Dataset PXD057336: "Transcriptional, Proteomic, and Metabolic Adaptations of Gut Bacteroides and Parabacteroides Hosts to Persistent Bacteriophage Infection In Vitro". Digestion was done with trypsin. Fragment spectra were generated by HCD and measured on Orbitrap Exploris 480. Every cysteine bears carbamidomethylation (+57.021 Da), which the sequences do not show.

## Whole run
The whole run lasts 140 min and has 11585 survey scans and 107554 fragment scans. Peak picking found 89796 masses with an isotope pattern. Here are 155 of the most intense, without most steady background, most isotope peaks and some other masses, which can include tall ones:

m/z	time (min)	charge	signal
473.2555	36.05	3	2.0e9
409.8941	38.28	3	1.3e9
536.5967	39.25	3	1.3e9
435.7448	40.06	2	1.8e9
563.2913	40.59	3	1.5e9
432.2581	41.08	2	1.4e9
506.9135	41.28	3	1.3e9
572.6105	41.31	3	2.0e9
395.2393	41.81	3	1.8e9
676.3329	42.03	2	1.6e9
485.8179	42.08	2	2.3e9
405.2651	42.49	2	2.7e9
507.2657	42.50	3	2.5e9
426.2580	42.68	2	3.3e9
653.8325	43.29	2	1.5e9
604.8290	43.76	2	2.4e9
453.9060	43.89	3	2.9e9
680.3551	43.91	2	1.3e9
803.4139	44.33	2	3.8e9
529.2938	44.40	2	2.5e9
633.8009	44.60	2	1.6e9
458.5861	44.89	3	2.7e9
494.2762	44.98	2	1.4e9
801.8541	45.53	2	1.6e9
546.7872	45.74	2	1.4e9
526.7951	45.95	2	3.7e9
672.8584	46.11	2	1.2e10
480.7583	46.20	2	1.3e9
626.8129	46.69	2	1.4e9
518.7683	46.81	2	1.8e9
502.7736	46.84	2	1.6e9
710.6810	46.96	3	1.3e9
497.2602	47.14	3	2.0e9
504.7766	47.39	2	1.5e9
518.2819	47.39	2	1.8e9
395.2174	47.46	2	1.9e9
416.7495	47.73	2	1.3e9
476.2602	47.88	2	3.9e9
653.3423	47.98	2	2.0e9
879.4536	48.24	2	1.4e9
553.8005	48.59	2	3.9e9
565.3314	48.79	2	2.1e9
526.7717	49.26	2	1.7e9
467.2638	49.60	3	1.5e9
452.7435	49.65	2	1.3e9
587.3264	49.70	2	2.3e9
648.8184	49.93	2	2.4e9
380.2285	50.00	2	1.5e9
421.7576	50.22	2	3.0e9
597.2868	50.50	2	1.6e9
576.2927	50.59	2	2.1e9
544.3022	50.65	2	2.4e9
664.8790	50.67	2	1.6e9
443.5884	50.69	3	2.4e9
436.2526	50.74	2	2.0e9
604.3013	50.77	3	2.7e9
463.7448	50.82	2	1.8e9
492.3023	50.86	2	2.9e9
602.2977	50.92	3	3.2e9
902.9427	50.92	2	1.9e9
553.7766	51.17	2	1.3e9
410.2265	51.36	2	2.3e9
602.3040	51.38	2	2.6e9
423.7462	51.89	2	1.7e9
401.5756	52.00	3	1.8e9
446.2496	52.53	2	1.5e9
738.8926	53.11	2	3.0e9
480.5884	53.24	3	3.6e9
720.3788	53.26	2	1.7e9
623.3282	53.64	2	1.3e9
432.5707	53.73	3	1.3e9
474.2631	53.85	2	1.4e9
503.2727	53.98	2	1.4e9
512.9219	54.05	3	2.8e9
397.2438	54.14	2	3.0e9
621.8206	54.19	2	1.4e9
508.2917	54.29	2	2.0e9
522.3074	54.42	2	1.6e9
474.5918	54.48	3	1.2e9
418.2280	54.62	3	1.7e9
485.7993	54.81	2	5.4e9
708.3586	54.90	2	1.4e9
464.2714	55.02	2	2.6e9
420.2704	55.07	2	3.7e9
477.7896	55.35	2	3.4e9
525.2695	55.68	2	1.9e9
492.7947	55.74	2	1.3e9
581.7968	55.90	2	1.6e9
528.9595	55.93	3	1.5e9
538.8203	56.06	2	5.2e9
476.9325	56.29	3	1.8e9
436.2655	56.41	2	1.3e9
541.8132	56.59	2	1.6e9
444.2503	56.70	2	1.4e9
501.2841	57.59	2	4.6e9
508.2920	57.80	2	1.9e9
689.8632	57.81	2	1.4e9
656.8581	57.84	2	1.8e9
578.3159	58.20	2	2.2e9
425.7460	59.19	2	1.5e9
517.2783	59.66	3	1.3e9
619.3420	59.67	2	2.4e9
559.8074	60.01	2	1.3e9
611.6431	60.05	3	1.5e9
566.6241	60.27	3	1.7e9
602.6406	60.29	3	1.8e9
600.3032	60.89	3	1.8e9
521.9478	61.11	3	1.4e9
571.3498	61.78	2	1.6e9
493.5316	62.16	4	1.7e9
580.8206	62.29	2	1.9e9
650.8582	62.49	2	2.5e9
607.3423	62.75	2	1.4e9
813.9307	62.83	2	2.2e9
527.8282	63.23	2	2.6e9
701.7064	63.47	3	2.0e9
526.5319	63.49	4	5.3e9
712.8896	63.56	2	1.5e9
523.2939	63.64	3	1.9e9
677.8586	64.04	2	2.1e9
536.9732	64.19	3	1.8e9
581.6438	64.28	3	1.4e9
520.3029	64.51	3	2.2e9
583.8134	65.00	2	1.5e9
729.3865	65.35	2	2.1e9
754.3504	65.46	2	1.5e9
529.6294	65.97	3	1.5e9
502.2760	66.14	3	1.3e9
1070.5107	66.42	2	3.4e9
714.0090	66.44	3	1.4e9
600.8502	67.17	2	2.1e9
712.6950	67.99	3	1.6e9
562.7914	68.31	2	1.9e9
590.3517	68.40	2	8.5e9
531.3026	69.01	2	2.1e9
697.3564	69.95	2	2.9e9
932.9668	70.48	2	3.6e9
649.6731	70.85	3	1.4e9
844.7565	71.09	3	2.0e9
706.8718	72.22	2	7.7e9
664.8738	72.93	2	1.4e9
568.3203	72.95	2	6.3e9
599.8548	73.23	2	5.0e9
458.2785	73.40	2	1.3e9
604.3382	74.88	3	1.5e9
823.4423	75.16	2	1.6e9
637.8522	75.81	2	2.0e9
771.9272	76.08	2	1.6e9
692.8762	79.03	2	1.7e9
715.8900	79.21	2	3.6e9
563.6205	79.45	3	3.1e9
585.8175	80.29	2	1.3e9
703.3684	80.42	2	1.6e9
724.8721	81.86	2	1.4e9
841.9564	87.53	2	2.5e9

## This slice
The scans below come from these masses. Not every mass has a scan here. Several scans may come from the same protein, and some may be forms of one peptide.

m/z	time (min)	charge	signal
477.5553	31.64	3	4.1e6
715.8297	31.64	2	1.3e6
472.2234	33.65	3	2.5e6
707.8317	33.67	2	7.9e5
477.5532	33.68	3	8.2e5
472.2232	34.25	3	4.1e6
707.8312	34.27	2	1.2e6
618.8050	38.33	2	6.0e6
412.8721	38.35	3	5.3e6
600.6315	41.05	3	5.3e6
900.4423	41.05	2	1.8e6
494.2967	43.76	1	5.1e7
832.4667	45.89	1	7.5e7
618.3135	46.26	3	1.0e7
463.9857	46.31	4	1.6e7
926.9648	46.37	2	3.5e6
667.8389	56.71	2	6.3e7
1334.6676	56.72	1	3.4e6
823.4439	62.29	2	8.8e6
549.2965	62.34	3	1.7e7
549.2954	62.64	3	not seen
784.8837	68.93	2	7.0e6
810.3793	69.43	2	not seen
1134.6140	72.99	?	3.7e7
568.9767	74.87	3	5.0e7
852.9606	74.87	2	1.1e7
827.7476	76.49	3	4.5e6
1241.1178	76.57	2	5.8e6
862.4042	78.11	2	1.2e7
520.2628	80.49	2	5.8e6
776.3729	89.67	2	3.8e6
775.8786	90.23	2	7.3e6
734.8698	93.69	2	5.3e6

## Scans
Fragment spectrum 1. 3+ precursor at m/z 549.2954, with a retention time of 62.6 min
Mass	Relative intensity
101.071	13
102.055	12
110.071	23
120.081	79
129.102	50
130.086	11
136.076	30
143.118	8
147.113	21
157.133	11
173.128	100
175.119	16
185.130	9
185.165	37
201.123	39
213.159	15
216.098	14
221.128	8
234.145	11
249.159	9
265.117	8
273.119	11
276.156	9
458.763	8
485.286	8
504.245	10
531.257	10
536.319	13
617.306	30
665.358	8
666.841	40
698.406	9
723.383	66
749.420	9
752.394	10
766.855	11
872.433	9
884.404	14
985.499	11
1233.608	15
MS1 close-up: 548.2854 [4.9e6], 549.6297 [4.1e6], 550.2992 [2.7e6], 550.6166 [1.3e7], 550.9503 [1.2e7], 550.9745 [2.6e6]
Proposed peptide: TVIVSDDARDILNSK (fairly confident, 90%)
From: Glycoside hydrolase family 97 protein (EAJ06_08880, A0A4Q5HES6, Bacteroides intestinalis)
Ion assignments:
- 173.128: a2
- 723.383: y13²⁺
- 129.102: y1-H2O
- 666.841: y12²⁺
- 201.123: b2
- 185.165: internal VI-CO
- 617.306: y11²⁺
- 147.113: y1
- 1233.608: y11
- 213.159: internal VI
- 130.086: y1-NH3
- 234.145: y2
- 458.763: y8²⁺

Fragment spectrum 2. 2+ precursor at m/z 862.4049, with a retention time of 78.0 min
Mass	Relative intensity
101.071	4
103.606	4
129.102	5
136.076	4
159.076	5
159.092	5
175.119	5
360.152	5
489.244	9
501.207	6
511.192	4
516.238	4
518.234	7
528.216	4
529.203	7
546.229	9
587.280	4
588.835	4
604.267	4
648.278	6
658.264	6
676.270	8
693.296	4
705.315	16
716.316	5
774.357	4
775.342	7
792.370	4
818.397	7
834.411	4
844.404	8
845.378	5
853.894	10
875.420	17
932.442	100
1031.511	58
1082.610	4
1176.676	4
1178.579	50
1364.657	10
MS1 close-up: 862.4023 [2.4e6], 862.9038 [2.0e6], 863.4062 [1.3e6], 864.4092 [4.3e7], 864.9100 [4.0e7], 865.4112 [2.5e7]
Proposed peptide: GTSNWFVGGITDENAR (confident, 99%)
From: Glycoside hydrolase family 97 protein (EAJ06_08880, A0A4Q5HES6, Bacteroides intestinalis)
Ion assignments:
- 932.442: y9
- 1031.511: y10
- 1178.579: y11
- 875.420: y8
- 705.315: y6
- 1364.657: y12
- 853.894: prec-NH3²⁺
- 546.229: b5
- 489.244: y4
- 676.270: b6-NH3
- 529.203: b5-NH3
- 518.234: a5
- 775.342: b7-NH3
- 818.397: y7
- 159.092: imm(W)
- 175.119: y1
- 159.076: b2
- 360.152: b4
- 604.267: y5
- 774.357: b7-H2O
- 792.370: b7
- 528.216: b5-H2O
- 693.296: b6

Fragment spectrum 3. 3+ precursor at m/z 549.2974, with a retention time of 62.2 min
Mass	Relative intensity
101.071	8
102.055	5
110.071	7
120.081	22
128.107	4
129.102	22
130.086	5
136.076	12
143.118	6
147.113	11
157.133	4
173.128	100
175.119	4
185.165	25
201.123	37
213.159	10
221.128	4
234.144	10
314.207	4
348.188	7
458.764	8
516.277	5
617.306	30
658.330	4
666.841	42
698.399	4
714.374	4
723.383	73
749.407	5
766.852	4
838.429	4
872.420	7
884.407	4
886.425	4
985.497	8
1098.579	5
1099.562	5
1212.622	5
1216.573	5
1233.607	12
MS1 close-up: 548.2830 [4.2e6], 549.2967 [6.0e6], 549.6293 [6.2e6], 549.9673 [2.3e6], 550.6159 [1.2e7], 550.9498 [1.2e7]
Same precursor as scan 1 and at about the same time. Recurring here: that scan's b2, y1, y2, y8²⁺, y11, y11²⁺, y12²⁺ and y13²⁺.
Proposed peptide: TVIVSDDARDILNSK (confident, 99%)
From: Glycoside hydrolase family 97 protein (EAJ06_08880, A0A4Q5HES6, Bacteroides intestinalis)
Ion assignments:
- 173.128: a2
- 723.383: y13²⁺
- 666.841: y12²⁺
- 201.123: b2
- 617.306: y11²⁺
- 185.165: internal VI-CO
- 129.102: y1-H2O
- 1233.607: y11
- 147.113: y1
- 234.144: y2
- 213.159: internal VI
- 458.764: y8²⁺
- 348.188: y3
- 130.086: y1-NH3
- 1216.573: y11-NH3
- 516.277: y9²⁺
- 714.374: y13-H2O²⁺
- 314.207: b3
- 658.330: y12-NH3²⁺

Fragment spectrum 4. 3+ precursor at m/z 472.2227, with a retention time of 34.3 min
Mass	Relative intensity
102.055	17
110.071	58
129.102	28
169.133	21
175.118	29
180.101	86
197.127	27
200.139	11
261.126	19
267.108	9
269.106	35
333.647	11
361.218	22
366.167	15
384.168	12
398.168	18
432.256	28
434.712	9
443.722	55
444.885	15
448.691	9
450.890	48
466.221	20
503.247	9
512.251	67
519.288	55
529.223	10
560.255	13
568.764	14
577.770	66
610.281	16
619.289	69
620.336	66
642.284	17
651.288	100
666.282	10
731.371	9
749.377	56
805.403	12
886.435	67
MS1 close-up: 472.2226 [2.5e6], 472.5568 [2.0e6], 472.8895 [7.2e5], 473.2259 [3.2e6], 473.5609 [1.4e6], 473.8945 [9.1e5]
Proposed peptide: LM(ox)MHHETSASVR (confident, 99%)
From: Glycoside hydrolase family 97 protein (EAJ06_08880, A0A4Q5HES6, Bacteroides intestinalis)
Ion assignments:
- 651.288: y11²⁺
- 619.289: y11-CH4SO²⁺
- 886.435: y8
- 512.251: y9²⁺
- 620.336: y6
- 577.770: y10²⁺
- 110.071: imm(H)
- 749.377: y7
- 519.288: y5
- 443.722: y8²⁺
- 450.890: prec-CH4SO³⁺
- 269.106: internal MH
- 175.118: y1
- 432.256: y4
- 197.127: b2-CH4SO
- 361.218: y3
- 466.221: prec-H2O³⁺
- 261.126: b2
- 398.168: b6²⁺
- 102.055: imm(E)
- 642.284: y11-H2O²⁺
- 568.764: y10-H2O²⁺
- 333.647: b5²⁺
- 529.223: b4
- 666.282: b5
- 503.247: y9-H2O²⁺
- 434.712: y8-H2O²⁺
- 731.371: y7-H2O
- 448.691: b7²⁺
- 267.108: internal HE

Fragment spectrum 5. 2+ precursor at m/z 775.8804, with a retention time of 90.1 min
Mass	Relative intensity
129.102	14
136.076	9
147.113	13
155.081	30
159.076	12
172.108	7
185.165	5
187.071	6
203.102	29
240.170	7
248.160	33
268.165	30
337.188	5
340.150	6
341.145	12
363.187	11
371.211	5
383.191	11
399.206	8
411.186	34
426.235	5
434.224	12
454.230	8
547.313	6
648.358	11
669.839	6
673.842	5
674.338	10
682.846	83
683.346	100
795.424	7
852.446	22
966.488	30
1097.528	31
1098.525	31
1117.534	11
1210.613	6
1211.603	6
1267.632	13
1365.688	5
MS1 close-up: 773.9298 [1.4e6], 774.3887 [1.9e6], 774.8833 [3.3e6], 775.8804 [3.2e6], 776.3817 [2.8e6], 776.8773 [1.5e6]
Proposed peptide: DAPGLMNGFTLADTK (confident, 99%)
From: Glycoside hydrolase family 97 protein (EAJ06_08880, A0A4Q5HES6, Bacteroides intestinalis)
Ion assignments:
- 683.346: y13²⁺ M+1
- 682.846: y13²⁺
- 248.160: y2
- 1098.525: y10 M+1
- 1097.528: y10
- 966.488: y9
- 155.081: internal PG
- 268.165: internal PGL
- 852.446: y8
- 129.102: y1-H2O
- 1267.632: y12
- 147.113: y1
- 341.145: b4
- 159.076: a2
- 434.224: y4
- 1117.534: b11
- 648.358: y6
- 363.187: y3
- 674.338: y13-NH3²⁺
- 454.230: b5
- 399.206: internal PGLM
- 795.424: y7
- 1210.613: y11
- 187.071: b2
- 547.313: y5
- 673.842: y13-H2O²⁺
- 426.235: a5

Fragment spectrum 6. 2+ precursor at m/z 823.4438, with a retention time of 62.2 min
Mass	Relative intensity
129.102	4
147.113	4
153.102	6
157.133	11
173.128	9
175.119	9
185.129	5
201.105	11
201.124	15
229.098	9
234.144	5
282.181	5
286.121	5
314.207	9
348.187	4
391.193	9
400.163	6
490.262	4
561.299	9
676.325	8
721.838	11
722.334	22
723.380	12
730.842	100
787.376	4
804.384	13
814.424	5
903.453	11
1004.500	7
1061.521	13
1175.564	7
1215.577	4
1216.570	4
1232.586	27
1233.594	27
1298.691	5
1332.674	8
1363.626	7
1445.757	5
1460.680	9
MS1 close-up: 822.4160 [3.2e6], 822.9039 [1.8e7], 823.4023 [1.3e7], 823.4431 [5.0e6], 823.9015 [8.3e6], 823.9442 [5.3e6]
Same neutral mass as scan 3, at another charge and at about the same time. Recurring here: that scan's b2, b3, y1, y2, y3, y11 and y13²⁺.
Proposed peptide: TVIVSDDARDILNSK (fairly confident, 90%)
From: Glycoside hydrolase family 97 protein (EAJ06_08880, A0A4Q5HES6, Bacteroides intestinalis)
Ion assignments:
- 1233.594: y11
- 201.124: b2
- 723.380: y13²⁺
- 173.128: a2
- 314.207: b3
- 1332.674: y12
- 1298.691: b12
- 1445.757: y13
- 234.144: y2
- 348.187: y3
- 1216.570: y11-NH3
- 129.102: y1-H2O
- 147.113: y1
Apparently also in the isolation window: ALPMGNGTVQDAVTDR, 2+, precursor 822.90. Ions: y1 175.119, b2 185.129, b3 282.181, y3 391.193, y4 490.262, y5 561.299, y6 676.325, y7 804.384, y8 903.453, y9 1004.500, y10 1061.521, y11 1175.564, y12 1232.586, y13 1363.626, y14 1460.680

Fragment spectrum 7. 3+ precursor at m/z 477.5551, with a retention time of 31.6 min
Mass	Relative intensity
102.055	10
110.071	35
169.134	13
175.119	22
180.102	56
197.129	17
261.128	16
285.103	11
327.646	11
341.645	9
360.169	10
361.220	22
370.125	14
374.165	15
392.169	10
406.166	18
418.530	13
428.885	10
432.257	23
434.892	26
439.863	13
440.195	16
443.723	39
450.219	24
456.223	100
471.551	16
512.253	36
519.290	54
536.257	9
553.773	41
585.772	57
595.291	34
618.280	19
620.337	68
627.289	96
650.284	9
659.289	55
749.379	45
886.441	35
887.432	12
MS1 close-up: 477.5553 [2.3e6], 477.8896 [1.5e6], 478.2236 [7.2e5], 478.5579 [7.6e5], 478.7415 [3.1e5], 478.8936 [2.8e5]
Relative to scan 4, this peptide measures about 16.00 Da heavier. Recurring here: that scan's y3, y4, y5, y6, y7, y8, y8²⁺ and y9²⁺. Moved by the same mass, divided by the ion's charge: scan 4's b5²⁺ to 341.645, b6²⁺ to 406.166, y10²⁺ to 585.772, y11²⁺ to 659.289.
Proposed peptide: LM(ox)M(ox)HHETSASVR (confident, 99%)
From: Glycoside hydrolase family 97 protein (EAJ06_08880, A0A4Q5HES6, Bacteroides intestinalis)
Ion assignments:
- 456.223: prec-CH4SO³⁺
- 627.289: y11-CH4SO²⁺
- 620.337: y6
- 585.772: y10²⁺
- 659.289: y11²⁺
- 519.290: y5
- 749.379: y7
- 553.773: y10-CH4SO²⁺
- 443.723: y8²⁺
- 512.253: y9²⁺
- 886.441: y8
- 110.071: imm(H)
- 432.257: y4
- 175.119: y1
- 361.220: y3
- 618.280: b5-CH4SO
- 406.166: b6²⁺
- 197.129: b2-CH4SO
- 261.128: b2
- 440.195: y11³⁺ M+1
- 471.551: prec-H2O³⁺
- 439.863: y11³⁺
- 285.103: internal M(ox)H
- 102.055: imm(E)
- 341.645: b5²⁺
- 650.284: y11-H2O²⁺

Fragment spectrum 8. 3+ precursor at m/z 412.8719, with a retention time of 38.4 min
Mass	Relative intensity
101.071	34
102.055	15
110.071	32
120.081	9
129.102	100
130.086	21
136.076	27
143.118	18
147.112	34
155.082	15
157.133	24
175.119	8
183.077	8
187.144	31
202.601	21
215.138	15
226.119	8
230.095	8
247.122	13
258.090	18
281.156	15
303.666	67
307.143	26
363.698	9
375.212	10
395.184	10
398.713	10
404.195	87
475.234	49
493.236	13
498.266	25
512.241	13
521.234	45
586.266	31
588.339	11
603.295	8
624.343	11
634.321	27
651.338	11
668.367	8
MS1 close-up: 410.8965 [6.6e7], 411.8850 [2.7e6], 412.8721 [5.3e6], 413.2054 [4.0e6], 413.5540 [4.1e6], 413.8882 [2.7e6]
Proposed peptide: GDKGYLQAPCK (confident, 99%)
From: Glycoside hydrolase family 97 protein (EAJ06_08880, A0A4Q5HES6, Bacteroides intestinalis)
Ion assignments:
- 129.102: y1-H2O
- 404.195: y3
- 475.234: y4
- 521.234: b5
- 101.071: imm(Q)
- 147.112: y1
- 586.266: y5-NH3
- 136.076: imm(Y)
- 634.321: b6
- 307.143: y2
- 130.086: y1-NH3
- 202.601: y3²⁺
- 493.236: a5
- 603.295: y5

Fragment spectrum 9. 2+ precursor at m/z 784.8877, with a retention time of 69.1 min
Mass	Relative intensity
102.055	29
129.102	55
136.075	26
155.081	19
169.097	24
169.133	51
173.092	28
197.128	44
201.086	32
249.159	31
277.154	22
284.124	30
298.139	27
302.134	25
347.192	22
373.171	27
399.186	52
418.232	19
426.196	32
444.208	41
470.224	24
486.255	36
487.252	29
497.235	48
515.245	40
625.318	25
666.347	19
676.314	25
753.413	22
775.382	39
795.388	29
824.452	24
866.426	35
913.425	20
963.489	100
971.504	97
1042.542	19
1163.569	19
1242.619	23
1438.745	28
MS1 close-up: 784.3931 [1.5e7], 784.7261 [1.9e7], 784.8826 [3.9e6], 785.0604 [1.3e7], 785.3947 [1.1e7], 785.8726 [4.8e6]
Proposed peptide: YLEAEPGDYITAAR (fairly confident, 90%)
From: Glycoside hydrolase family 97 protein (EAJ06_08880, A0A4Q5HES6, Bacteroides intestinalis)
Ion assignments:
- 963.489: y9
- 866.426: y8
- 249.159: a2
- 102.055: imm(E)
- 136.075: imm(Y)
- 277.154: b2
- 1163.569: y11
Apparently also in the isolation window: ATEAAAPAETPVAEAPVVEEAKAE, 3+, precursor 784.39. Ions: b2 173.092, b3 302.134, y3 347.192, b4 373.171, y4 418.232, b5 444.208, b6 515.245, y6 676.314, y7 775.382, b10 913.425, y9 971.504, y10 1042.542, y12 1242.619, y14 1438.745

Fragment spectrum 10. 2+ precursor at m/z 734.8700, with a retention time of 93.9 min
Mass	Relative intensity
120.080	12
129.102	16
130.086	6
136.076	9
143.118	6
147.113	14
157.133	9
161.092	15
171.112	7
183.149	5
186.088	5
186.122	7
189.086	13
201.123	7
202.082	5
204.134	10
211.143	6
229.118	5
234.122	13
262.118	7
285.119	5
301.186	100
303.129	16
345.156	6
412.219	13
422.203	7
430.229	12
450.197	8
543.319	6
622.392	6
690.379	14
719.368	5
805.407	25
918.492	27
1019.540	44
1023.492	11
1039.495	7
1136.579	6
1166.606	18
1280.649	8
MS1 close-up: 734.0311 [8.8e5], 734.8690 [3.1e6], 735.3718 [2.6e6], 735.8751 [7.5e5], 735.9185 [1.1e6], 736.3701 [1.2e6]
Proposed peptide: TSNFTLDFLEPGK (confident, 99%)
From: Glycoside hydrolase family 97 protein (EAJ06_08880, A0A4Q5HES6, Bacteroides intestinalis)
Ion assignments:
- 301.186: y3
- 1019.540: y9
- 918.492: y8
- 805.407: y7
- 1166.606: y10
- 303.129: b3
- 129.102: y1-H2O
- 161.092: a2
- 690.379: y6
- 147.113: y1
- 234.122: internal NF-CO
- 412.219: y4-H2O
- 189.086: b2
- 430.229: y4
- 120.080: imm(F)
- 204.134: y2
- 450.197: b4
- 1280.649: y11
- 262.118: internal NF
- 422.203: a4
- 201.123: internal LD-CO
- 186.122: y2-H2O
- 130.086: y1-NH3
- 202.082: internal SN
- 285.119: b3-H2O
- 229.118: internal LD

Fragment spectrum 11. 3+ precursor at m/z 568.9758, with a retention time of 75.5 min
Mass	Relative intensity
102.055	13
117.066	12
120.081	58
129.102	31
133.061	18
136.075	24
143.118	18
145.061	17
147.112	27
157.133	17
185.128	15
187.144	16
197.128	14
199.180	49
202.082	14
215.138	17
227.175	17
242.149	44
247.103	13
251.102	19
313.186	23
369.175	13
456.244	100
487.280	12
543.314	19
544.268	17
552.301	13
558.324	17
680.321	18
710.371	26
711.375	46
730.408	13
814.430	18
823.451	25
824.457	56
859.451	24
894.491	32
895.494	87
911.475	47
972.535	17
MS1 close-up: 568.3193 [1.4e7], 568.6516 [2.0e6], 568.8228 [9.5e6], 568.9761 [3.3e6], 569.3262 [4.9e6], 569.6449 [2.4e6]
Proposed peptide: SGGFALSLIEATPADKK (confident, 99%)
From: Glycoside hydrolase family 97 protein (EAJ06_08880, A0A4Q5HES6, Bacteroides intestinalis)
Ion assignments:
- 120.081: imm(F)
- 129.102: y1-H2O
- 147.112: y1
- 859.451: y8
- 543.314: y10²⁺
- 145.061: b2
- 558.324: y5
- 972.535: y9
- 202.082: b3
- 730.408: y7
- 102.055: imm(E)
- 117.066: a2
Apparently also in the isolation window: AGIALTDTFVK, 2+, precursor 568.32. Ions: b3 242.149, b4 313.186, y6 710.371, y7 823.451, y8 894.491

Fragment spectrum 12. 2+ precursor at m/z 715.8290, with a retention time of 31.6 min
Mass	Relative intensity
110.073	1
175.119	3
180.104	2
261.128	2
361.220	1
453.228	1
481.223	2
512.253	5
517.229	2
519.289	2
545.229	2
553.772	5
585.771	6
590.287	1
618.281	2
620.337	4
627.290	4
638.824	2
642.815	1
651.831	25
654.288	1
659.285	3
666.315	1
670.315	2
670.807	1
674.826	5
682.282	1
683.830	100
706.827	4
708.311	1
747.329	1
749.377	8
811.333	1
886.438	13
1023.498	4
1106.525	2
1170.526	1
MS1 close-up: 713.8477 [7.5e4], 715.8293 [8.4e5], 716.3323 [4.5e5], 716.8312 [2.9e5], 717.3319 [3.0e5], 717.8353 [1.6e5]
The same neutral mass as scan 7, at another charge and at about the same time. Shared peaks include that scan's y3, y5, y6, y7, y8, y9²⁺, y10²⁺ and y11²⁺.
Proposed peptide: LM(ox)M(ox)HHETSASVR (confident, 99%)
From: Glycoside hydrolase family 97 protein (EAJ06_08880, A0A4Q5HES6, Bacteroides intestinalis)
Ion assignments:
- 683.830: prec-CH4SO²⁺
- 886.438: y8
- 749.377: y7
- 585.771: y10²⁺
- 512.253: y9²⁺
- 553.772: y10-CH4SO²⁺
- 627.290: y11-CH4SO²⁺
- 1023.498: y9
- 706.827: prec-H2O²⁺
- 620.337: y6
- 659.285: y11²⁺
- 175.119: y1
- 261.128: b2
- 618.281: b5-CH4SO
- 481.223: b4-CH4SO
- 519.289: y5
- 682.282: b5
- 110.073: imm(H)
- 1170.526: y10
- 361.220: y3
- 747.329: b6-CH4SO
- 654.288: a5

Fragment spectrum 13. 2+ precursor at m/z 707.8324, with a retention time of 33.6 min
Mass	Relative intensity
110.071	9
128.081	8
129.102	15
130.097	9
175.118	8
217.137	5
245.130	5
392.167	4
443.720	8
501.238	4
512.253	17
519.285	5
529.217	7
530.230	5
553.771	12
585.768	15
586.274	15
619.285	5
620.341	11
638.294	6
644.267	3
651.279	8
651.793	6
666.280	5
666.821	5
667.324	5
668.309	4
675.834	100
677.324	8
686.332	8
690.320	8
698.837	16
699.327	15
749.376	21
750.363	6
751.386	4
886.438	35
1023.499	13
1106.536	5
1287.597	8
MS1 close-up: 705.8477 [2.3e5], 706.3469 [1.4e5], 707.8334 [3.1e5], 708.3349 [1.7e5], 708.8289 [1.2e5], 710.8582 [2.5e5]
Same neutral mass as scan 4, at another charge. A modification may sit on another residue here, which would move the fragments between the two sites. Shared peaks include that scan's y1, y5, y6, y7, y8, y8²⁺, y9²⁺ and y11²⁺.
Proposed peptide: LMM(ox)HHETSASVR (confident, 99%)
From: Glycoside hydrolase family 97 protein (EAJ06_08880, A0A4Q5HES6, Bacteroides intestinalis)
Ion assignments:
- 675.834: prec-CH4SO²⁺
- 886.438: y8
- 749.376: y7
- 512.253: y9²⁺
- 698.837: prec-H2O²⁺
- 699.327: prec-NH3²⁺
- 586.274: y10²⁺ M+1
- 585.768: y10²⁺
- 1023.499: y9
- 553.771: y10-CH4SO²⁺
- 620.341: y6
- 110.071: imm(H)
- 651.279: y11²⁺
- 175.118: y1
- 443.720: y8²⁺
- 529.217: b4
- 217.137: a2
- 1106.536: y10-CH4SO
- 245.130: b2
- 666.280: b5
- 519.285: y5
- 619.285: y11-CH4SO²⁺
- 392.167: b3

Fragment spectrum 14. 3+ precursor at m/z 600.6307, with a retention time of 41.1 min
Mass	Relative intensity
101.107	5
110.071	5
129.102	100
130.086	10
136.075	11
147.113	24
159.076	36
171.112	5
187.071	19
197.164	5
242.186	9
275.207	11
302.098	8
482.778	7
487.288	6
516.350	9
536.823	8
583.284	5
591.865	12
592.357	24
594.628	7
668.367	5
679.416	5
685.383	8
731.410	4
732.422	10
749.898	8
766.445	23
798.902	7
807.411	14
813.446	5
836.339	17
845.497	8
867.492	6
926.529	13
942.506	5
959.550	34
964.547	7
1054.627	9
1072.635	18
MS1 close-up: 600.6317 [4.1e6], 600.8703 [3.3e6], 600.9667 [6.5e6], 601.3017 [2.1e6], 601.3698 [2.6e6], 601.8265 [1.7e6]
Proposed peptide: DADYKENPTSYQIKK (confident, 99%)
From: Glycoside hydrolase family 97 protein (EAJ06_08880, A0A4Q5HES6, Bacteroides intestinalis)
Ion assignments:
- 129.102: y1-H2O
- 159.076: a2
- 147.113: y1
- 766.445: y6
- 187.071: b2
- 836.339: b7
- 807.411: y13²⁺
- 136.075: imm(Y)
- 275.207: y2
- 130.086: y1-NH3
- 516.350: y4
- 242.186: internal IK
- 302.098: b3
- 749.898: y12²⁺
- 964.547: y8
- 798.902: y13-NH3²⁺
- 482.778: y8²⁺
- 594.628: prec-H2O³⁺
- 867.492: y7
- 101.107: imm(K)
- 679.416: y5
- 668.367: y11²⁺

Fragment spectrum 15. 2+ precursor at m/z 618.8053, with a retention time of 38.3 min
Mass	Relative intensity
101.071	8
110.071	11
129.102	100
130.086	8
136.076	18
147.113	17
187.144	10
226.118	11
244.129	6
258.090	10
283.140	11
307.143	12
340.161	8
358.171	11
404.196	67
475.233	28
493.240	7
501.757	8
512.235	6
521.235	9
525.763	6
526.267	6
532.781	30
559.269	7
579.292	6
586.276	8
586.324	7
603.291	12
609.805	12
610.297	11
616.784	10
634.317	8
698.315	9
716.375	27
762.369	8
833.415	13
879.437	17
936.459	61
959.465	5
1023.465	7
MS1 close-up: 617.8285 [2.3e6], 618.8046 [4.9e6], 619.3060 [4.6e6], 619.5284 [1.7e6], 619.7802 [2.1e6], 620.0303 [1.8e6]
Same neutral mass as scan 8, at another charge and at about the same time. Recurring here: scan 8's b5, b6, y1, y2, y3, y4 and y5.
Proposed peptide: GDKGYLQAPCK (confident, 99%)
From: Glycoside hydrolase family 97 protein (EAJ06_08880, A0A4Q5HES6, Bacteroides intestinalis)
Ion assignments:
- 129.102: y1-H2O
- 404.196: y3
- 936.459: y8
- 532.781: y9²⁺
- 475.233: y4
- 716.375: y6
- 136.076: imm(Y)
- 879.437: y7
- 147.113: y1
- 833.415: b8
- 307.143: y2
- 603.291: y5
- 609.805: prec-H2O²⁺
- 283.140: b3-H2O
- 610.297: prec-NH3²⁺
- 358.171: b4
- 258.090: internal PC
- 521.235: b5
- 634.317: b6
- 130.086: y1-NH3
- 762.369: b7
- 101.071: imm(Q)
- 340.161: b4-H2O
- 493.240: a5
- 244.129: internal DK

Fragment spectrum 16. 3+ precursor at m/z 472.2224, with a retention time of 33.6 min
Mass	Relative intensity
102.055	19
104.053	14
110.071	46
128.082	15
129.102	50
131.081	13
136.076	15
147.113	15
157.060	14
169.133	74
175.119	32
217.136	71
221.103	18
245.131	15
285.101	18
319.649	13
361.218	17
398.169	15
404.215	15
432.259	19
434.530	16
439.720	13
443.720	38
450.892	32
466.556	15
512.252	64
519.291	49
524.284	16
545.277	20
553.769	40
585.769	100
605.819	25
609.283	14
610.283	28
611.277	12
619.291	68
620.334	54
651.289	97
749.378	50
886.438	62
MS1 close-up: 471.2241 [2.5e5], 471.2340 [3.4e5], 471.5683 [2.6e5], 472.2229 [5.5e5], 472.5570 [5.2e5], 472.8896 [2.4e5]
Same precursor as scan 4. A modification may sit on another residue here, which would move the fragments between the two sites. Recurring here: scan 4's y4, y5, y6, y7, y8, y8²⁺, y9²⁺ and y11²⁺.
Proposed peptide: LMM(ox)HHETSASVR (confident, 99%)
From: Glycoside hydrolase family 97 protein (EAJ06_08880, A0A4Q5HES6, Bacteroides intestinalis)
Ion assignments:
- 585.769: y10²⁺
- 651.289: y11²⁺
- 217.136: a2
- 619.291: y11-CH4SO²⁺
- 512.252: y9²⁺
- 886.438: y8
- 620.334: y6
- 749.378: y7
- 519.291: y5
- 110.071: imm(H)
- 553.769: y10-CH4SO²⁺
- 443.720: y8²⁺
- 450.892: prec-CH4SO³⁺
- 175.119: y1
- 432.259: y4
- 102.055: imm(E)
- 285.101: internal M(ox)H
- 361.218: y3
- 434.530: y11³⁺
- 466.556: prec-NH3³⁺
- 245.131: b2
- 398.169: b6²⁺
- 104.053: imm(M)

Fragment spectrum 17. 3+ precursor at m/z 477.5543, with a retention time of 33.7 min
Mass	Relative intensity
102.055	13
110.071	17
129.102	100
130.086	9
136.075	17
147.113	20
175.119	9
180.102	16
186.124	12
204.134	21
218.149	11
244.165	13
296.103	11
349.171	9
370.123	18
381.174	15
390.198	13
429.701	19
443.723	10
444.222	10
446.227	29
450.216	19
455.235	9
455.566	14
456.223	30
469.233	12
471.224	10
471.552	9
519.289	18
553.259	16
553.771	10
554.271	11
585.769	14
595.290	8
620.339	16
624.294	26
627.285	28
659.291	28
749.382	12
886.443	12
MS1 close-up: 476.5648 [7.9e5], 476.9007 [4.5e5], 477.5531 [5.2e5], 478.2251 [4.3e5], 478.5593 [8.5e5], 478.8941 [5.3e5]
The same neutral mass as scan 12, at another charge, but 2 min later. Recurring here: scan 12's y1, y5, y6, y7, y8, y10²⁺ and y11²⁺.
Proposed peptide: LM(ox)M(ox)HHETSASVR (confident, 99%)
From: Glycoside hydrolase family 97 protein (EAJ06_08880, A0A4Q5HES6, Bacteroides intestinalis)
Ion assignments:
- 456.223: prec-CH4SO³⁺
- 659.291: y11²⁺
- 627.285: y11-CH4SO²⁺
- 519.289: y5
- 110.071: imm(H)
- 620.339: y6
- 585.769: y10²⁺
- 102.055: imm(E)
- 749.382: y7
- 886.443: y8
- 554.271: y10-CH4SO²⁺ M+1
- 444.222: y8²⁺ M+1
- 443.723: y8²⁺
- 553.771: y10-CH4SO²⁺
- 175.119: y1
- 471.552: prec-H2O³⁺

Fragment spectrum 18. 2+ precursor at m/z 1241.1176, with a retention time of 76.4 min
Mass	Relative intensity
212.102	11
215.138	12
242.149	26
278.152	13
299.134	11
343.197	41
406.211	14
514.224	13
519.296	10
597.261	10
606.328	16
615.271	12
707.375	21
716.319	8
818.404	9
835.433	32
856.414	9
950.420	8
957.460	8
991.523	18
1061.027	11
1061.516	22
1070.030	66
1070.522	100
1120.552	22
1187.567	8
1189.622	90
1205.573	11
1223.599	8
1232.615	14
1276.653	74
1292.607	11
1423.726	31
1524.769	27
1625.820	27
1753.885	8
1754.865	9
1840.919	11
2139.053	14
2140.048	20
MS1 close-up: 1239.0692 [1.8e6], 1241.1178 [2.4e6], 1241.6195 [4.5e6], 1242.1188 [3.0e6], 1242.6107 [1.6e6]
Proposed peptide: GAITPNSSQTTFSPTGVQTSLQMK (confident, 99%)
From: Glycoside hydrolase family 97 protein (EAJ06_08880, A0A4Q5HES6, Bacteroides intestinalis)
Ion assignments:
- 1189.622: y11
- 1276.653: y12
- 1070.030: y20²⁺
- 343.197: b4
- 835.433: y7
- 1423.726: y13
- 1625.820: y15
- 1524.769: y14
- 242.149: b3
- 1120.552: y21²⁺
- 1061.516: y20-NH3²⁺
- 707.375: y6
- 2140.048: y20 M+1
- 991.523: y9
- 606.328: y5
- 1232.615: prec-NH3²⁺
- 406.211: y3
- 2139.053: y20
- 278.152: y2
- 514.224: internal PNSSQ
- 615.271: internal PNSSQT
- 215.138: internal IT
- 1292.607: b13
- 299.134: internal PNS
- 212.102: internal PN
- 1205.573: b12
- 1840.919: y17
- 519.296: y4
- 818.404: y7-NH3
- 856.414: b9
- 957.460: b10
- 1187.567: b12-H2O
- 1753.885: y16

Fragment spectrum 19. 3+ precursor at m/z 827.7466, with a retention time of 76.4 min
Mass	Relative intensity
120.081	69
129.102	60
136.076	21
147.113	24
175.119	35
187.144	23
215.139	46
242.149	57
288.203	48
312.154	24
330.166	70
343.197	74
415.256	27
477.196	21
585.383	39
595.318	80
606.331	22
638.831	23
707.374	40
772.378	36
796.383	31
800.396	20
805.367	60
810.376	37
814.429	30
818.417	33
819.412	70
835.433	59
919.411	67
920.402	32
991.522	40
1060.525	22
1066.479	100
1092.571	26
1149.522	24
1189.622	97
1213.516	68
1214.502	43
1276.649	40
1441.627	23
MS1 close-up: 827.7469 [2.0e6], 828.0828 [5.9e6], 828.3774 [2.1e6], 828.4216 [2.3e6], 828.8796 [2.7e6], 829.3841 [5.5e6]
The same neutral mass as scan 18, at another charge and at about the same time. Recurring here: scan 18's b3, b4, y5, y6, y7, y9, y11 and y12.
Proposed peptide: GAITPNSSQTTFSPTGVQTSLQMK (fairly confident, 90%)
From: Glycoside hydrolase family 97 protein (EAJ06_08880, A0A4Q5HES6, Bacteroides intestinalis)
Ion assignments:
- 1189.622: y11
- 595.318: y11²⁺
- 343.197: b4
- 120.081: imm(F)
- 129.102: y1-H2O
- 835.433: y7
- 242.149: b3
- 707.374: y6
- 1276.649: y12
- 991.522: y9
- 1092.571: y10
- 147.113: y1
- 638.831: y12²⁺
- 606.331: y5
Apparently also in the isolation window: ITDIM(ox)FNGTDEDLR, 2+, precursor 828.38. Ions: y1 175.119, b2 215.139, y2 288.203, b3 330.166, y7 805.367, y8 919.411, y9 1066.479, y10 1213.516, y12 1441.627

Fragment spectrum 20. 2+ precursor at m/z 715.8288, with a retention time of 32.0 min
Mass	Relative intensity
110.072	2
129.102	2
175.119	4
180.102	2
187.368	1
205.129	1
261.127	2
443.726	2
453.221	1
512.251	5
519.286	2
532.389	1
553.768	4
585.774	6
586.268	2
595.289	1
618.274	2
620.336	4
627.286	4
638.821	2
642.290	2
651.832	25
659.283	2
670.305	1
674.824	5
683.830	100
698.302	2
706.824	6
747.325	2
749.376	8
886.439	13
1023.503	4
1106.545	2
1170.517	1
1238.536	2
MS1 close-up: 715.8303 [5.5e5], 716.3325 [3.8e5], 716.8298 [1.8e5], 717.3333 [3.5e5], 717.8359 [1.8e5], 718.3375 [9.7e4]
Same precursor as scan 12 and at about the same time. The peaks in common include that scan's y6, y7, y8, y9, y9²⁺, y10, y10²⁺ and y11²⁺.
Proposed peptide: LM(ox)M(ox)HHETSASVR (confident, 99%)
From: Glycoside hydrolase family 97 protein (EAJ06_08880, A0A4Q5HES6, Bacteroides intestinalis)
Ion assignments:
- 683.830: prec-CH4SO²⁺
- 886.439: y8
- 749.376: y7
- 585.774: y10²⁺
- 706.824: prec-H2O²⁺
- 512.251: y9²⁺
- 553.768: y10-CH4SO²⁺
- 175.119: y1
- 1023.503: y9
- 627.286: y11-CH4SO²⁺
- 620.336: y6
- 519.286: y5
- 261.127: b2
- 1238.536: b11-H2O
- 659.283: y11²⁺
- 110.072: imm(H)
- 747.325: b6-CH4SO
- 443.726: y8²⁺
- 1170.517: y10

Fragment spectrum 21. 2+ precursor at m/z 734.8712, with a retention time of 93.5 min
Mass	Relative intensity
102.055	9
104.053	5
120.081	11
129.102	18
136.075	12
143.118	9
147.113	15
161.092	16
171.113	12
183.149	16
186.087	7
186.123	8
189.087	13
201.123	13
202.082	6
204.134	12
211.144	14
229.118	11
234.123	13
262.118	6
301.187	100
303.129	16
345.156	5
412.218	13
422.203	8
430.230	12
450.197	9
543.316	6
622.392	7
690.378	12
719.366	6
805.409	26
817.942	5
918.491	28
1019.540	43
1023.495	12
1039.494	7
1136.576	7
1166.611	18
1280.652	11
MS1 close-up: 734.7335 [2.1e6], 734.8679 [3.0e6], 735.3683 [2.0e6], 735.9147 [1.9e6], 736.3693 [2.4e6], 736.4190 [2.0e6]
Same precursor as scan 10 and at about the same time. Recurring here: that scan's y3, y4, y6, y7, y8, y9, y10 and y11.
Proposed peptide: TSNFTLDFLEPGK (confident, 99%)
From: Glycoside hydrolase family 97 protein (EAJ06_08880, A0A4Q5HES6, Bacteroides intestinalis)
Ion assignments:
- 301.187: y3
- 1019.540: y9
- 918.491: y8
- 805.409: y7
- 129.102: y1-H2O
- 1166.611: y10
- 161.092: a2
- 303.129: b3
- 147.113: y1
- 234.123: internal NF-CO
- 201.123: internal LD-CO
- 412.218: y4-H2O
- 189.087: b2
- 690.378: y6
- 204.134: y2
- 430.230: y4
- 120.081: imm(F)
- 229.118: internal LD
- 1280.652: y11
- 450.197: b4
- 102.055: imm(E)
- 186.123: y2-H2O
- 422.203: a4
- 543.316: y5
- 262.118: internal NF
- 202.082: internal SN

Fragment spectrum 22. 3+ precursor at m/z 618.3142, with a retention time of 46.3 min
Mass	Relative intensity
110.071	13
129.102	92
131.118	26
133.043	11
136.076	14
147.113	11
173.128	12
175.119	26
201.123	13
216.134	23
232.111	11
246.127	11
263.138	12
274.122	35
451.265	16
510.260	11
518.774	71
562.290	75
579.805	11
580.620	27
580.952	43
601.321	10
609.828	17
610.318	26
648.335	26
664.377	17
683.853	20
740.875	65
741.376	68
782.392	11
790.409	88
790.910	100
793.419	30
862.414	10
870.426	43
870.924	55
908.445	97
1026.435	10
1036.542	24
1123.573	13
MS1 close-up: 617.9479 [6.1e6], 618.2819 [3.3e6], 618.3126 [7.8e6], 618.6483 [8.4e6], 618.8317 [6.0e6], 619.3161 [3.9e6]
Proposed peptide: ICVNAHEAVRPTGLCR (fairly confident, 90%)
From: Glycoside hydrolase family 97 protein (EAJ06_08880, A0A4Q5HES6, Bacteroides intestinalis)
Ion assignments:
- 790.910: y14²⁺ M+1
- 790.409: y14²⁺
- 741.376: y13²⁺ M+1
- 740.875: y13²⁺
- 870.924: y15²⁺ M+1
- 580.952: y15³⁺ M+1
- 870.426: y15²⁺
- 274.122: b2
- 580.620: y15³⁺
- 648.335: y11²⁺
- 175.119: y1
- 683.853: y12²⁺
- 110.071: imm(H)
- 579.805: y10²⁺
- 246.127: a2
- 133.043: imm(C(cam))

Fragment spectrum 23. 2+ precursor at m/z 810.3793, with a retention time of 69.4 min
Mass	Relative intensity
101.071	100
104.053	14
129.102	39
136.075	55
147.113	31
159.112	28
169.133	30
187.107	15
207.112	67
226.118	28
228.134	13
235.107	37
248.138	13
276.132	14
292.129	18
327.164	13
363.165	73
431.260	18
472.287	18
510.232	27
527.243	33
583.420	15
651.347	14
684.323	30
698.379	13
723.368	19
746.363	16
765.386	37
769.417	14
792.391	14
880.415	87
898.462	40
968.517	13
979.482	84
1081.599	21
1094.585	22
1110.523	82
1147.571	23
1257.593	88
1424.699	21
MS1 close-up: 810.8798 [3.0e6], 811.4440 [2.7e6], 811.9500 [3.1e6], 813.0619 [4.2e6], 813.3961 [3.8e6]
Proposed peptide: AYQFMVDNGYNAVK (confident, 99%)
From: Glycoside hydrolase family 97 protein (EAJ06_08880, A0A4Q5HES6, Bacteroides intestinalis)
Ion assignments:
- 101.071: imm(Q)
- 1257.593: y11
- 880.415: y8
- 979.482: y9
- 1110.523: y10
- 363.165: b3
- 207.112: a2
- 136.075: imm(Y)
- 129.102: y1-H2O
- 765.386: y7
- 235.107: b2
- 147.113: y1
- 684.323: y12-H2O²⁺
- 510.232: b4
- 292.129: internal YQ
- 431.260: y4
- 276.132: internal QF
- 104.053: imm(M)
- 651.347: y6
- 248.138: internal QF-CO

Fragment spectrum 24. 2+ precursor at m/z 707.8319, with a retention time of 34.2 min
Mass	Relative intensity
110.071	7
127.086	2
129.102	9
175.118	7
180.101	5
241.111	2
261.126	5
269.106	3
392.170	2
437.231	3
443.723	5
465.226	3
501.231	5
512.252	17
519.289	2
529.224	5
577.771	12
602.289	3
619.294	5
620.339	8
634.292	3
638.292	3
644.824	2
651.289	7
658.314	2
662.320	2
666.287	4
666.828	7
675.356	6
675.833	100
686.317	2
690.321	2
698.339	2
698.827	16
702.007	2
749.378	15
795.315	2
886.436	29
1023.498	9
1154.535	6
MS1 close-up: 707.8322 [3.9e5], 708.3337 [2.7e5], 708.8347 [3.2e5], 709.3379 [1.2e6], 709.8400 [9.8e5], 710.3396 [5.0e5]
The same precursor as scan 13. A modification may sit on another residue here, which would move the fragments between the two sites. Shared peaks include that scan's y5, y6, y7, y8, y8²⁺, y9, y9²⁺ and y11²⁺.
Proposed peptide: LM(ox)MHHETSASVR (confident, 99%)
From: Glycoside hydrolase family 97 protein (EAJ06_08880, A0A4Q5HES6, Bacteroides intestinalis)
Ion assignments:
- 675.833: prec-CH4SO²⁺
- 886.436: y8
- 512.252: y9²⁺
- 698.827: prec-H2O²⁺
- 749.378: y7
- 577.771: y10²⁺
- 1023.498: y9
- 620.339: y6
- 175.118: y1
- 110.071: imm(H)
- 651.289: y11²⁺
- 1154.535: y10
- 619.294: y11-CH4SO²⁺
- 529.224: b4
- 501.231: a4
- 443.723: y8²⁺
- 261.126: b2
- 666.287: b5
- 638.292: a5
- 465.226: b4-CH4SO
- 269.106: internal MH
- 602.289: b5-CH4SO
- 241.111: internal MH-CO
- 392.170: b3
- 795.315: b6
- 519.289: y5

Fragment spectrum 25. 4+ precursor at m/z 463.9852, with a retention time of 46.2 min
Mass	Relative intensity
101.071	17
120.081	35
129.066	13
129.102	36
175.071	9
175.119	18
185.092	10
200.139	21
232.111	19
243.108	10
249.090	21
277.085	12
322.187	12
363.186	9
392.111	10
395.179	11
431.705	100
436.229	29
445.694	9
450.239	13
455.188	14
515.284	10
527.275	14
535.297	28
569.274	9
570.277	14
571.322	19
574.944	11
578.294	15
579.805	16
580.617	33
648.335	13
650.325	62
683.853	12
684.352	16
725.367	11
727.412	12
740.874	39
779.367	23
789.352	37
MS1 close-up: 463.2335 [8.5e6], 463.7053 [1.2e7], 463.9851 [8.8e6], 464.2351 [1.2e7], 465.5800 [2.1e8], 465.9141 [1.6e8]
Same neutral mass as scan 22, at another charge and at about the same time. Shared peaks include that scan's y1, y10²⁺, y11²⁺, y12²⁺, y13²⁺ and y15³⁺.
Proposed peptide: ICVNAHEAVRPTGLCR (confident, 99%)
From: Glycoside hydrolase family 97 protein (EAJ06_08880, A0A4Q5HES6, Bacteroides intestinalis)
Ion assignments:
- 740.874: y13²⁺
- 580.617: y15³⁺
- 175.119: y1
- 579.805: y10²⁺
- 684.352: y12²⁺ M+1
- 527.275: y14³⁺
- 648.335: y11²⁺
- 683.853: y12²⁺
- 515.284: y9²⁺
Apparently also in the isolation window: M(ox)EDVNFR, 2+, precursor 463.70. Ions: b2 277.085, y2 322.187, b3 392.111, y3 436.229, y4 535.297, y5 650.325, y6 779.367

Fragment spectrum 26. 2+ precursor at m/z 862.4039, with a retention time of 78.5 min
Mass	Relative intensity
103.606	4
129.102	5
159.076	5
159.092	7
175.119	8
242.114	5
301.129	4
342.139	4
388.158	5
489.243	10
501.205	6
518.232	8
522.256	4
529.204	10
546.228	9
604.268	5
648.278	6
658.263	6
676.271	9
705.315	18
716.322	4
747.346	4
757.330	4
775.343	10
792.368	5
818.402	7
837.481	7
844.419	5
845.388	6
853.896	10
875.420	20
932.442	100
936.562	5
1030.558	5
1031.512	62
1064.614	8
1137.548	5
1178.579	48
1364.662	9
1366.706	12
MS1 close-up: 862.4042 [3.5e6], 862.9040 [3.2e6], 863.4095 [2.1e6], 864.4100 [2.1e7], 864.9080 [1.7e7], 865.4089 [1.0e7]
The same precursor as scan 2 and at about the same time. Recurring here: scan 2's y5, y6, y7, y8, y9, y10, y11 and y12.
Proposed peptide: GTSNWFVGGITDENAR (confident, 99%)
From: Glycoside hydrolase family 97 protein (EAJ06_08880, A0A4Q5HES6, Bacteroides intestinalis)
Ion assignments:
- 932.442: y9
- 1031.512: y10
- 1178.579: y11
- 875.420: y8
- 705.315: y6
- 853.896: prec-NH3²⁺
- 529.204: b5-NH3
- 775.343: b7-NH3
- 489.243: y4
- 1364.662: y12
- 676.271: b6-NH3
- 546.228: b5
- 175.119: y1
- 518.232: a5
- 159.092: imm(W)
- 818.402: y7
- 792.368: b7
- 604.268: y5
- 388.158: internal SNW
- 159.076: b2
- 301.129: internal NW
- 342.139: b4-H2O

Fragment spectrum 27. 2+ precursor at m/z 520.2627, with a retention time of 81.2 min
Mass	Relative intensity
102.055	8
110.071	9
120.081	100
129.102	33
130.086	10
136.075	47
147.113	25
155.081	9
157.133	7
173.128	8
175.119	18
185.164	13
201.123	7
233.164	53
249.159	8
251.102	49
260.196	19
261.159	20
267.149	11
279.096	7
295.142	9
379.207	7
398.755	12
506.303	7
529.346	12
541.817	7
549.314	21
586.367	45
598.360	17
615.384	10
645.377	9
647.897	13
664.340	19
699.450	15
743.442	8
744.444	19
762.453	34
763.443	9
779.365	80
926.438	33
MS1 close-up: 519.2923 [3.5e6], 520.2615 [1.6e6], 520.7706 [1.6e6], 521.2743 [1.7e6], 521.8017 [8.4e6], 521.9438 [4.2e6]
Proposed peptide: LFDDGLGFR (confident, 99%)
From: Glycoside hydrolase family 97 protein (EAJ06_08880, A0A4Q5HES6, Bacteroides intestinalis)
Ion assignments:
- 120.081: imm(F)
- 779.365: y7
- 233.164: a2
- 926.438: y8
- 549.314: y5
- 261.159: b2
- 664.340: y6
- 175.119: y1
- 379.207: y3

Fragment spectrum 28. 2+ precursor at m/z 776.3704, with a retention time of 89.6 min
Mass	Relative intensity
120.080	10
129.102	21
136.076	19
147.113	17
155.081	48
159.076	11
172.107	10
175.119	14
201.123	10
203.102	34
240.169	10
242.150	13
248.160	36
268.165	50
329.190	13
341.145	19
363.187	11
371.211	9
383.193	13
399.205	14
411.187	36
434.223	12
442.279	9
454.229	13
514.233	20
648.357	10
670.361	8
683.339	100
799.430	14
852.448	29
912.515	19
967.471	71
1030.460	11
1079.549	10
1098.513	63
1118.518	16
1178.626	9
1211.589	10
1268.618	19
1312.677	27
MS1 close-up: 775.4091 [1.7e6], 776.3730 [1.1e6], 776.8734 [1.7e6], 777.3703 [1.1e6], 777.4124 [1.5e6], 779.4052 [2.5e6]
Compared with scan 5, the neutral mass is about 0.98 Da heavier. Shared peaks include that scan's b4, b5, y1, y2, y3, y4, y6 and y8. Shifted by that mass: scan 5's b11 to 1118.518, y9 to 967.471, y10 to 1098.513, y11 to 1211.589, y12 to 1268.618.
Proposed peptide: DAPGLMN(deam)GFTLADTK (confident, 99%)
From: Glycoside hydrolase family 97 protein (EAJ06_08880, A0A4Q5HES6, Bacteroides intestinalis)
Ion assignments:
- 683.339: y13²⁺
- 967.471: y9
- 1098.513: y10
- 268.165: internal PGL
- 155.081: internal PG
- 248.160: y2
- 852.448: y8
- 129.102: y1-H2O
- 514.233: internal PGLMN(deam)
- 1268.618: y12
- 341.145: b4
- 147.113: y1
- 1118.518: b11
- 399.205: internal PGLM
- 454.229: b5
- 434.223: y4
- 159.076: a2
- 363.187: y3
- 120.080: imm(F)
- 1211.589: y11
- 648.357: y6

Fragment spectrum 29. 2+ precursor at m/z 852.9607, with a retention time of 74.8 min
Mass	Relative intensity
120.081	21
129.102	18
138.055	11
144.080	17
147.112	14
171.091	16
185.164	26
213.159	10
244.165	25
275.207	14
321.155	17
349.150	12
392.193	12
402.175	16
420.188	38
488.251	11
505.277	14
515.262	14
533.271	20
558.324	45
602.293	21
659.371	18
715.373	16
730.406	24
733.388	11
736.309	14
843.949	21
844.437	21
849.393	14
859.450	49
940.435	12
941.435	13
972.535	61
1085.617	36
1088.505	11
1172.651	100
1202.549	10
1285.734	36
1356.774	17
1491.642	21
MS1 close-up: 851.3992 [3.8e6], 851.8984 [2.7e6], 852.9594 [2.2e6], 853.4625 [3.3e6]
Same neutral mass as scan 11, at another charge. Shared peaks include that scan's y1, y5, y7, y8 and y9.
Proposed peptide: SGGFALSLIEATPADKK (confident, 99%)
From: Glycoside hydrolase family 97 protein (EAJ06_08880, A0A4Q5HES6, Bacteroides intestinalis)
Ion assignments:
- 1172.651: y11
- 972.535: y9
- 859.450: y8
- 558.324: y5
- 420.188: b5
- 1085.617: y10
- 1285.734: y12
- 730.406: y7
- 120.081: imm(F)
- 602.293: b7-H2O
- 843.949: prec-H2O²⁺
- 533.271: b6
- 659.371: y6
- 129.102: y1-H2O
- 321.155: a4
- 1356.774: y13
- 715.373: b8-H2O
- 402.175: b5-H2O
- 275.207: y2
- 515.262: b6-H2O
- 505.277: a6
- 147.112: y1
- 349.150: b4
- 392.193: a5
- 733.388: b8

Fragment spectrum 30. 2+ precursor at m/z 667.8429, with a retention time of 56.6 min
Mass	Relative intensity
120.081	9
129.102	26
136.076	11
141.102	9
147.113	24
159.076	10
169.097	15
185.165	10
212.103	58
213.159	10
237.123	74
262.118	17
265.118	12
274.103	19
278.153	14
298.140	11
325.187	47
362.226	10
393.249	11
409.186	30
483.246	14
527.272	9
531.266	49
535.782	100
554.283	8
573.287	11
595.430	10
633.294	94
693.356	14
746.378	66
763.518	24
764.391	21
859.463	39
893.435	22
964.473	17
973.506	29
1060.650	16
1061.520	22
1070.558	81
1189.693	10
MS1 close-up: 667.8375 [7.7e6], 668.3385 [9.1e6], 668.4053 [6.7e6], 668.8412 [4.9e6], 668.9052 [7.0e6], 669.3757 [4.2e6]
Proposed peptide: TYPNLIGNESAR (fairly confident, 90%)
From: Glycoside hydrolase family 97 protein (EAJ06_08880, A0A4Q5HES6, Bacteroides intestinalis)
Ion assignments:
- 535.782: y10²⁺
- 633.294: y6
- 1070.558: y10
- 237.123: a2
- 746.378: y7
- 212.103: internal PN
- 325.187: internal PNL
- 859.463: y8
- 973.506: y9
- 265.118: b2
- 136.076: imm(Y)
- 527.272: y10-NH3²⁺
Apparently also in the isolation window: TGDPAEAFEAAQK, 2+, precursor 667.81. Ions: y1 147.113, b2 159.076, b3 274.103, y6 693.356, y7 764.391, y8 893.435, y9 964.473, y10 1061.520

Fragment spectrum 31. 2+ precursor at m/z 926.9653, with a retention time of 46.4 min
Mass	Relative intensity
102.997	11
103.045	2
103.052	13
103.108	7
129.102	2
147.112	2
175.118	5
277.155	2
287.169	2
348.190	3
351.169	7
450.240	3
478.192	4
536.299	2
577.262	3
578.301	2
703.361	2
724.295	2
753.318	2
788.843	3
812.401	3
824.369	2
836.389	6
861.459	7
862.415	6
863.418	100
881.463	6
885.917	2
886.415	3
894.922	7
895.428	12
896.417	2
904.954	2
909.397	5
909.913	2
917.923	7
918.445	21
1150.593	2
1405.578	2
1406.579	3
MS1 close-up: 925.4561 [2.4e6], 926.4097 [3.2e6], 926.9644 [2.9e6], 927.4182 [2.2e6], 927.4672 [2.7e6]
Proposed peptide: ICVNAHEAVRPTGLCR (tentative, 60%); or something unlisted (tentative, 40%)
From: Glycoside hydrolase family 97 protein (EAJ06_08880, A0A4Q5HES6, Bacteroides intestinalis), if the peptide is right
Ion assignments:
- 918.445: prec-NH3²⁺
- 175.118: y1
- 703.361: y6
- 824.369: b7
- 1150.593: b10

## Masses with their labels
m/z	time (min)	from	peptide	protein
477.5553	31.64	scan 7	LM(ox)M(ox)HHETSASVR	Glycoside hydrolase family 97 protein (A0A4Q5HES6)
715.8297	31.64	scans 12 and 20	LM(ox)M(ox)HHETSASVR	Glycoside hydrolase family 97 protein (A0A4Q5HES6)
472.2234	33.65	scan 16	LMM(ox)HHETSASVR	Glycoside hydrolase family 97 protein (A0A4Q5HES6)
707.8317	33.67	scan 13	LMM(ox)HHETSASVR	Glycoside hydrolase family 97 protein (A0A4Q5HES6)
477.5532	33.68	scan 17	LM(ox)M(ox)HHETSASVR	Glycoside hydrolase family 97 protein (A0A4Q5HES6)
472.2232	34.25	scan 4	LM(ox)MHHETSASVR	Glycoside hydrolase family 97 protein (A0A4Q5HES6)
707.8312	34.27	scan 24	LM(ox)MHHETSASVR	Glycoside hydrolase family 97 protein (A0A4Q5HES6)
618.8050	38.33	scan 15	GDKGYLQAPCK	Glycoside hydrolase family 97 protein (A0A4Q5HES6)
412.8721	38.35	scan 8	GDKGYLQAPCK	Glycoside hydrolase family 97 protein (A0A4Q5HES6)
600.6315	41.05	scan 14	DADYKENPTSYQIKK	Glycoside hydrolase family 97 protein (A0A4Q5HES6)
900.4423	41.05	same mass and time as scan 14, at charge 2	DADYKENPTSYQIKK	Glycoside hydrolase family 97 protein (A0A4Q5HES6)
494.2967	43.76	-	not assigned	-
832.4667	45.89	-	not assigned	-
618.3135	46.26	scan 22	ICVNAHEAVRPTGLCR	Glycoside hydrolase family 97 protein (A0A4Q5HES6)
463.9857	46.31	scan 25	ICVNAHEAVRPTGLCR	Glycoside hydrolase family 97 protein (A0A4Q5HES6)
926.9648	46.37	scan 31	ICVNAHEAVRPTGLCR (uncertain)	Glycoside hydrolase family 97 protein (A0A4Q5HES6), if the peptide is right
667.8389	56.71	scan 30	TYPNLIGNESAR	Glycoside hydrolase family 97 protein (A0A4Q5HES6)
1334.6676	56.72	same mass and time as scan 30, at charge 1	TYPNLIGNESAR	Glycoside hydrolase family 97 protein (A0A4Q5HES6)
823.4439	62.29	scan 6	TVIVSDDARDILNSK	Glycoside hydrolase family 97 protein (A0A4Q5HES6)
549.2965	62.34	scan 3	TVIVSDDARDILNSK	Glycoside hydrolase family 97 protein (A0A4Q5HES6)
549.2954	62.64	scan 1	TVIVSDDARDILNSK	Glycoside hydrolase family 97 protein (A0A4Q5HES6)
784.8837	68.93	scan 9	YLEAEPGDYITAAR	Glycoside hydrolase family 97 protein (A0A4Q5HES6)
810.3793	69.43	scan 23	AYQFMVDNGYNAVK	Glycoside hydrolase family 97 protein (A0A4Q5HES6)
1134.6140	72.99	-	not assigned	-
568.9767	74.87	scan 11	SGGFALSLIEATPADKK	Glycoside hydrolase family 97 protein (A0A4Q5HES6)
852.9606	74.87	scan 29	SGGFALSLIEATPADKK	Glycoside hydrolase family 97 protein (A0A4Q5HES6)
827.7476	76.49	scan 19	GAITPNSSQTTFSPTGVQTSLQMK	Glycoside hydrolase family 97 protein (A0A4Q5HES6)
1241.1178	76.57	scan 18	GAITPNSSQTTFSPTGVQTSLQMK	Glycoside hydrolase family 97 protein (A0A4Q5HES6)
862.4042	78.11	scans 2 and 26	GTSNWFVGGITDENAR	Glycoside hydrolase family 97 protein (A0A4Q5HES6)
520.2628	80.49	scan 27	LFDDGLGFR	Glycoside hydrolase family 97 protein (A0A4Q5HES6)
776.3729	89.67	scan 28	DAPGLMN(deam)GFTLADTK	Glycoside hydrolase family 97 protein (A0A4Q5HES6)
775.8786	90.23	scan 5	DAPGLMNGFTLADTK	Glycoside hydrolase family 97 protein (A0A4Q5HES6)
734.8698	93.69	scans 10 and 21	TSNFTLDFLEPGK	Glycoside hydrolase family 97 protein (A0A4Q5HES6)

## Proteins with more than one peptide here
- Scans 1, 2, 3, 4, 5, 6, 7, 8, 9, 10, 11, 12, 13, 14, 15, 16, 17, 18, 19, 20, 21, 22, 23, 24, 25, 26, 27, 28, 29 and 30: 14 peptides of Glycoside hydrolase family 97 protein (EAJ06_08880, A0A4Q5HES6, Bacteroides intestinalis). These scans cover residues 69-83, 127-135, 192-215, 256-266, 271-285, 414-425, 434-447, 482-509, 609-622, 626-654, 666-680 and 696-712 of its 718 residues. Scan 31 may belong here too.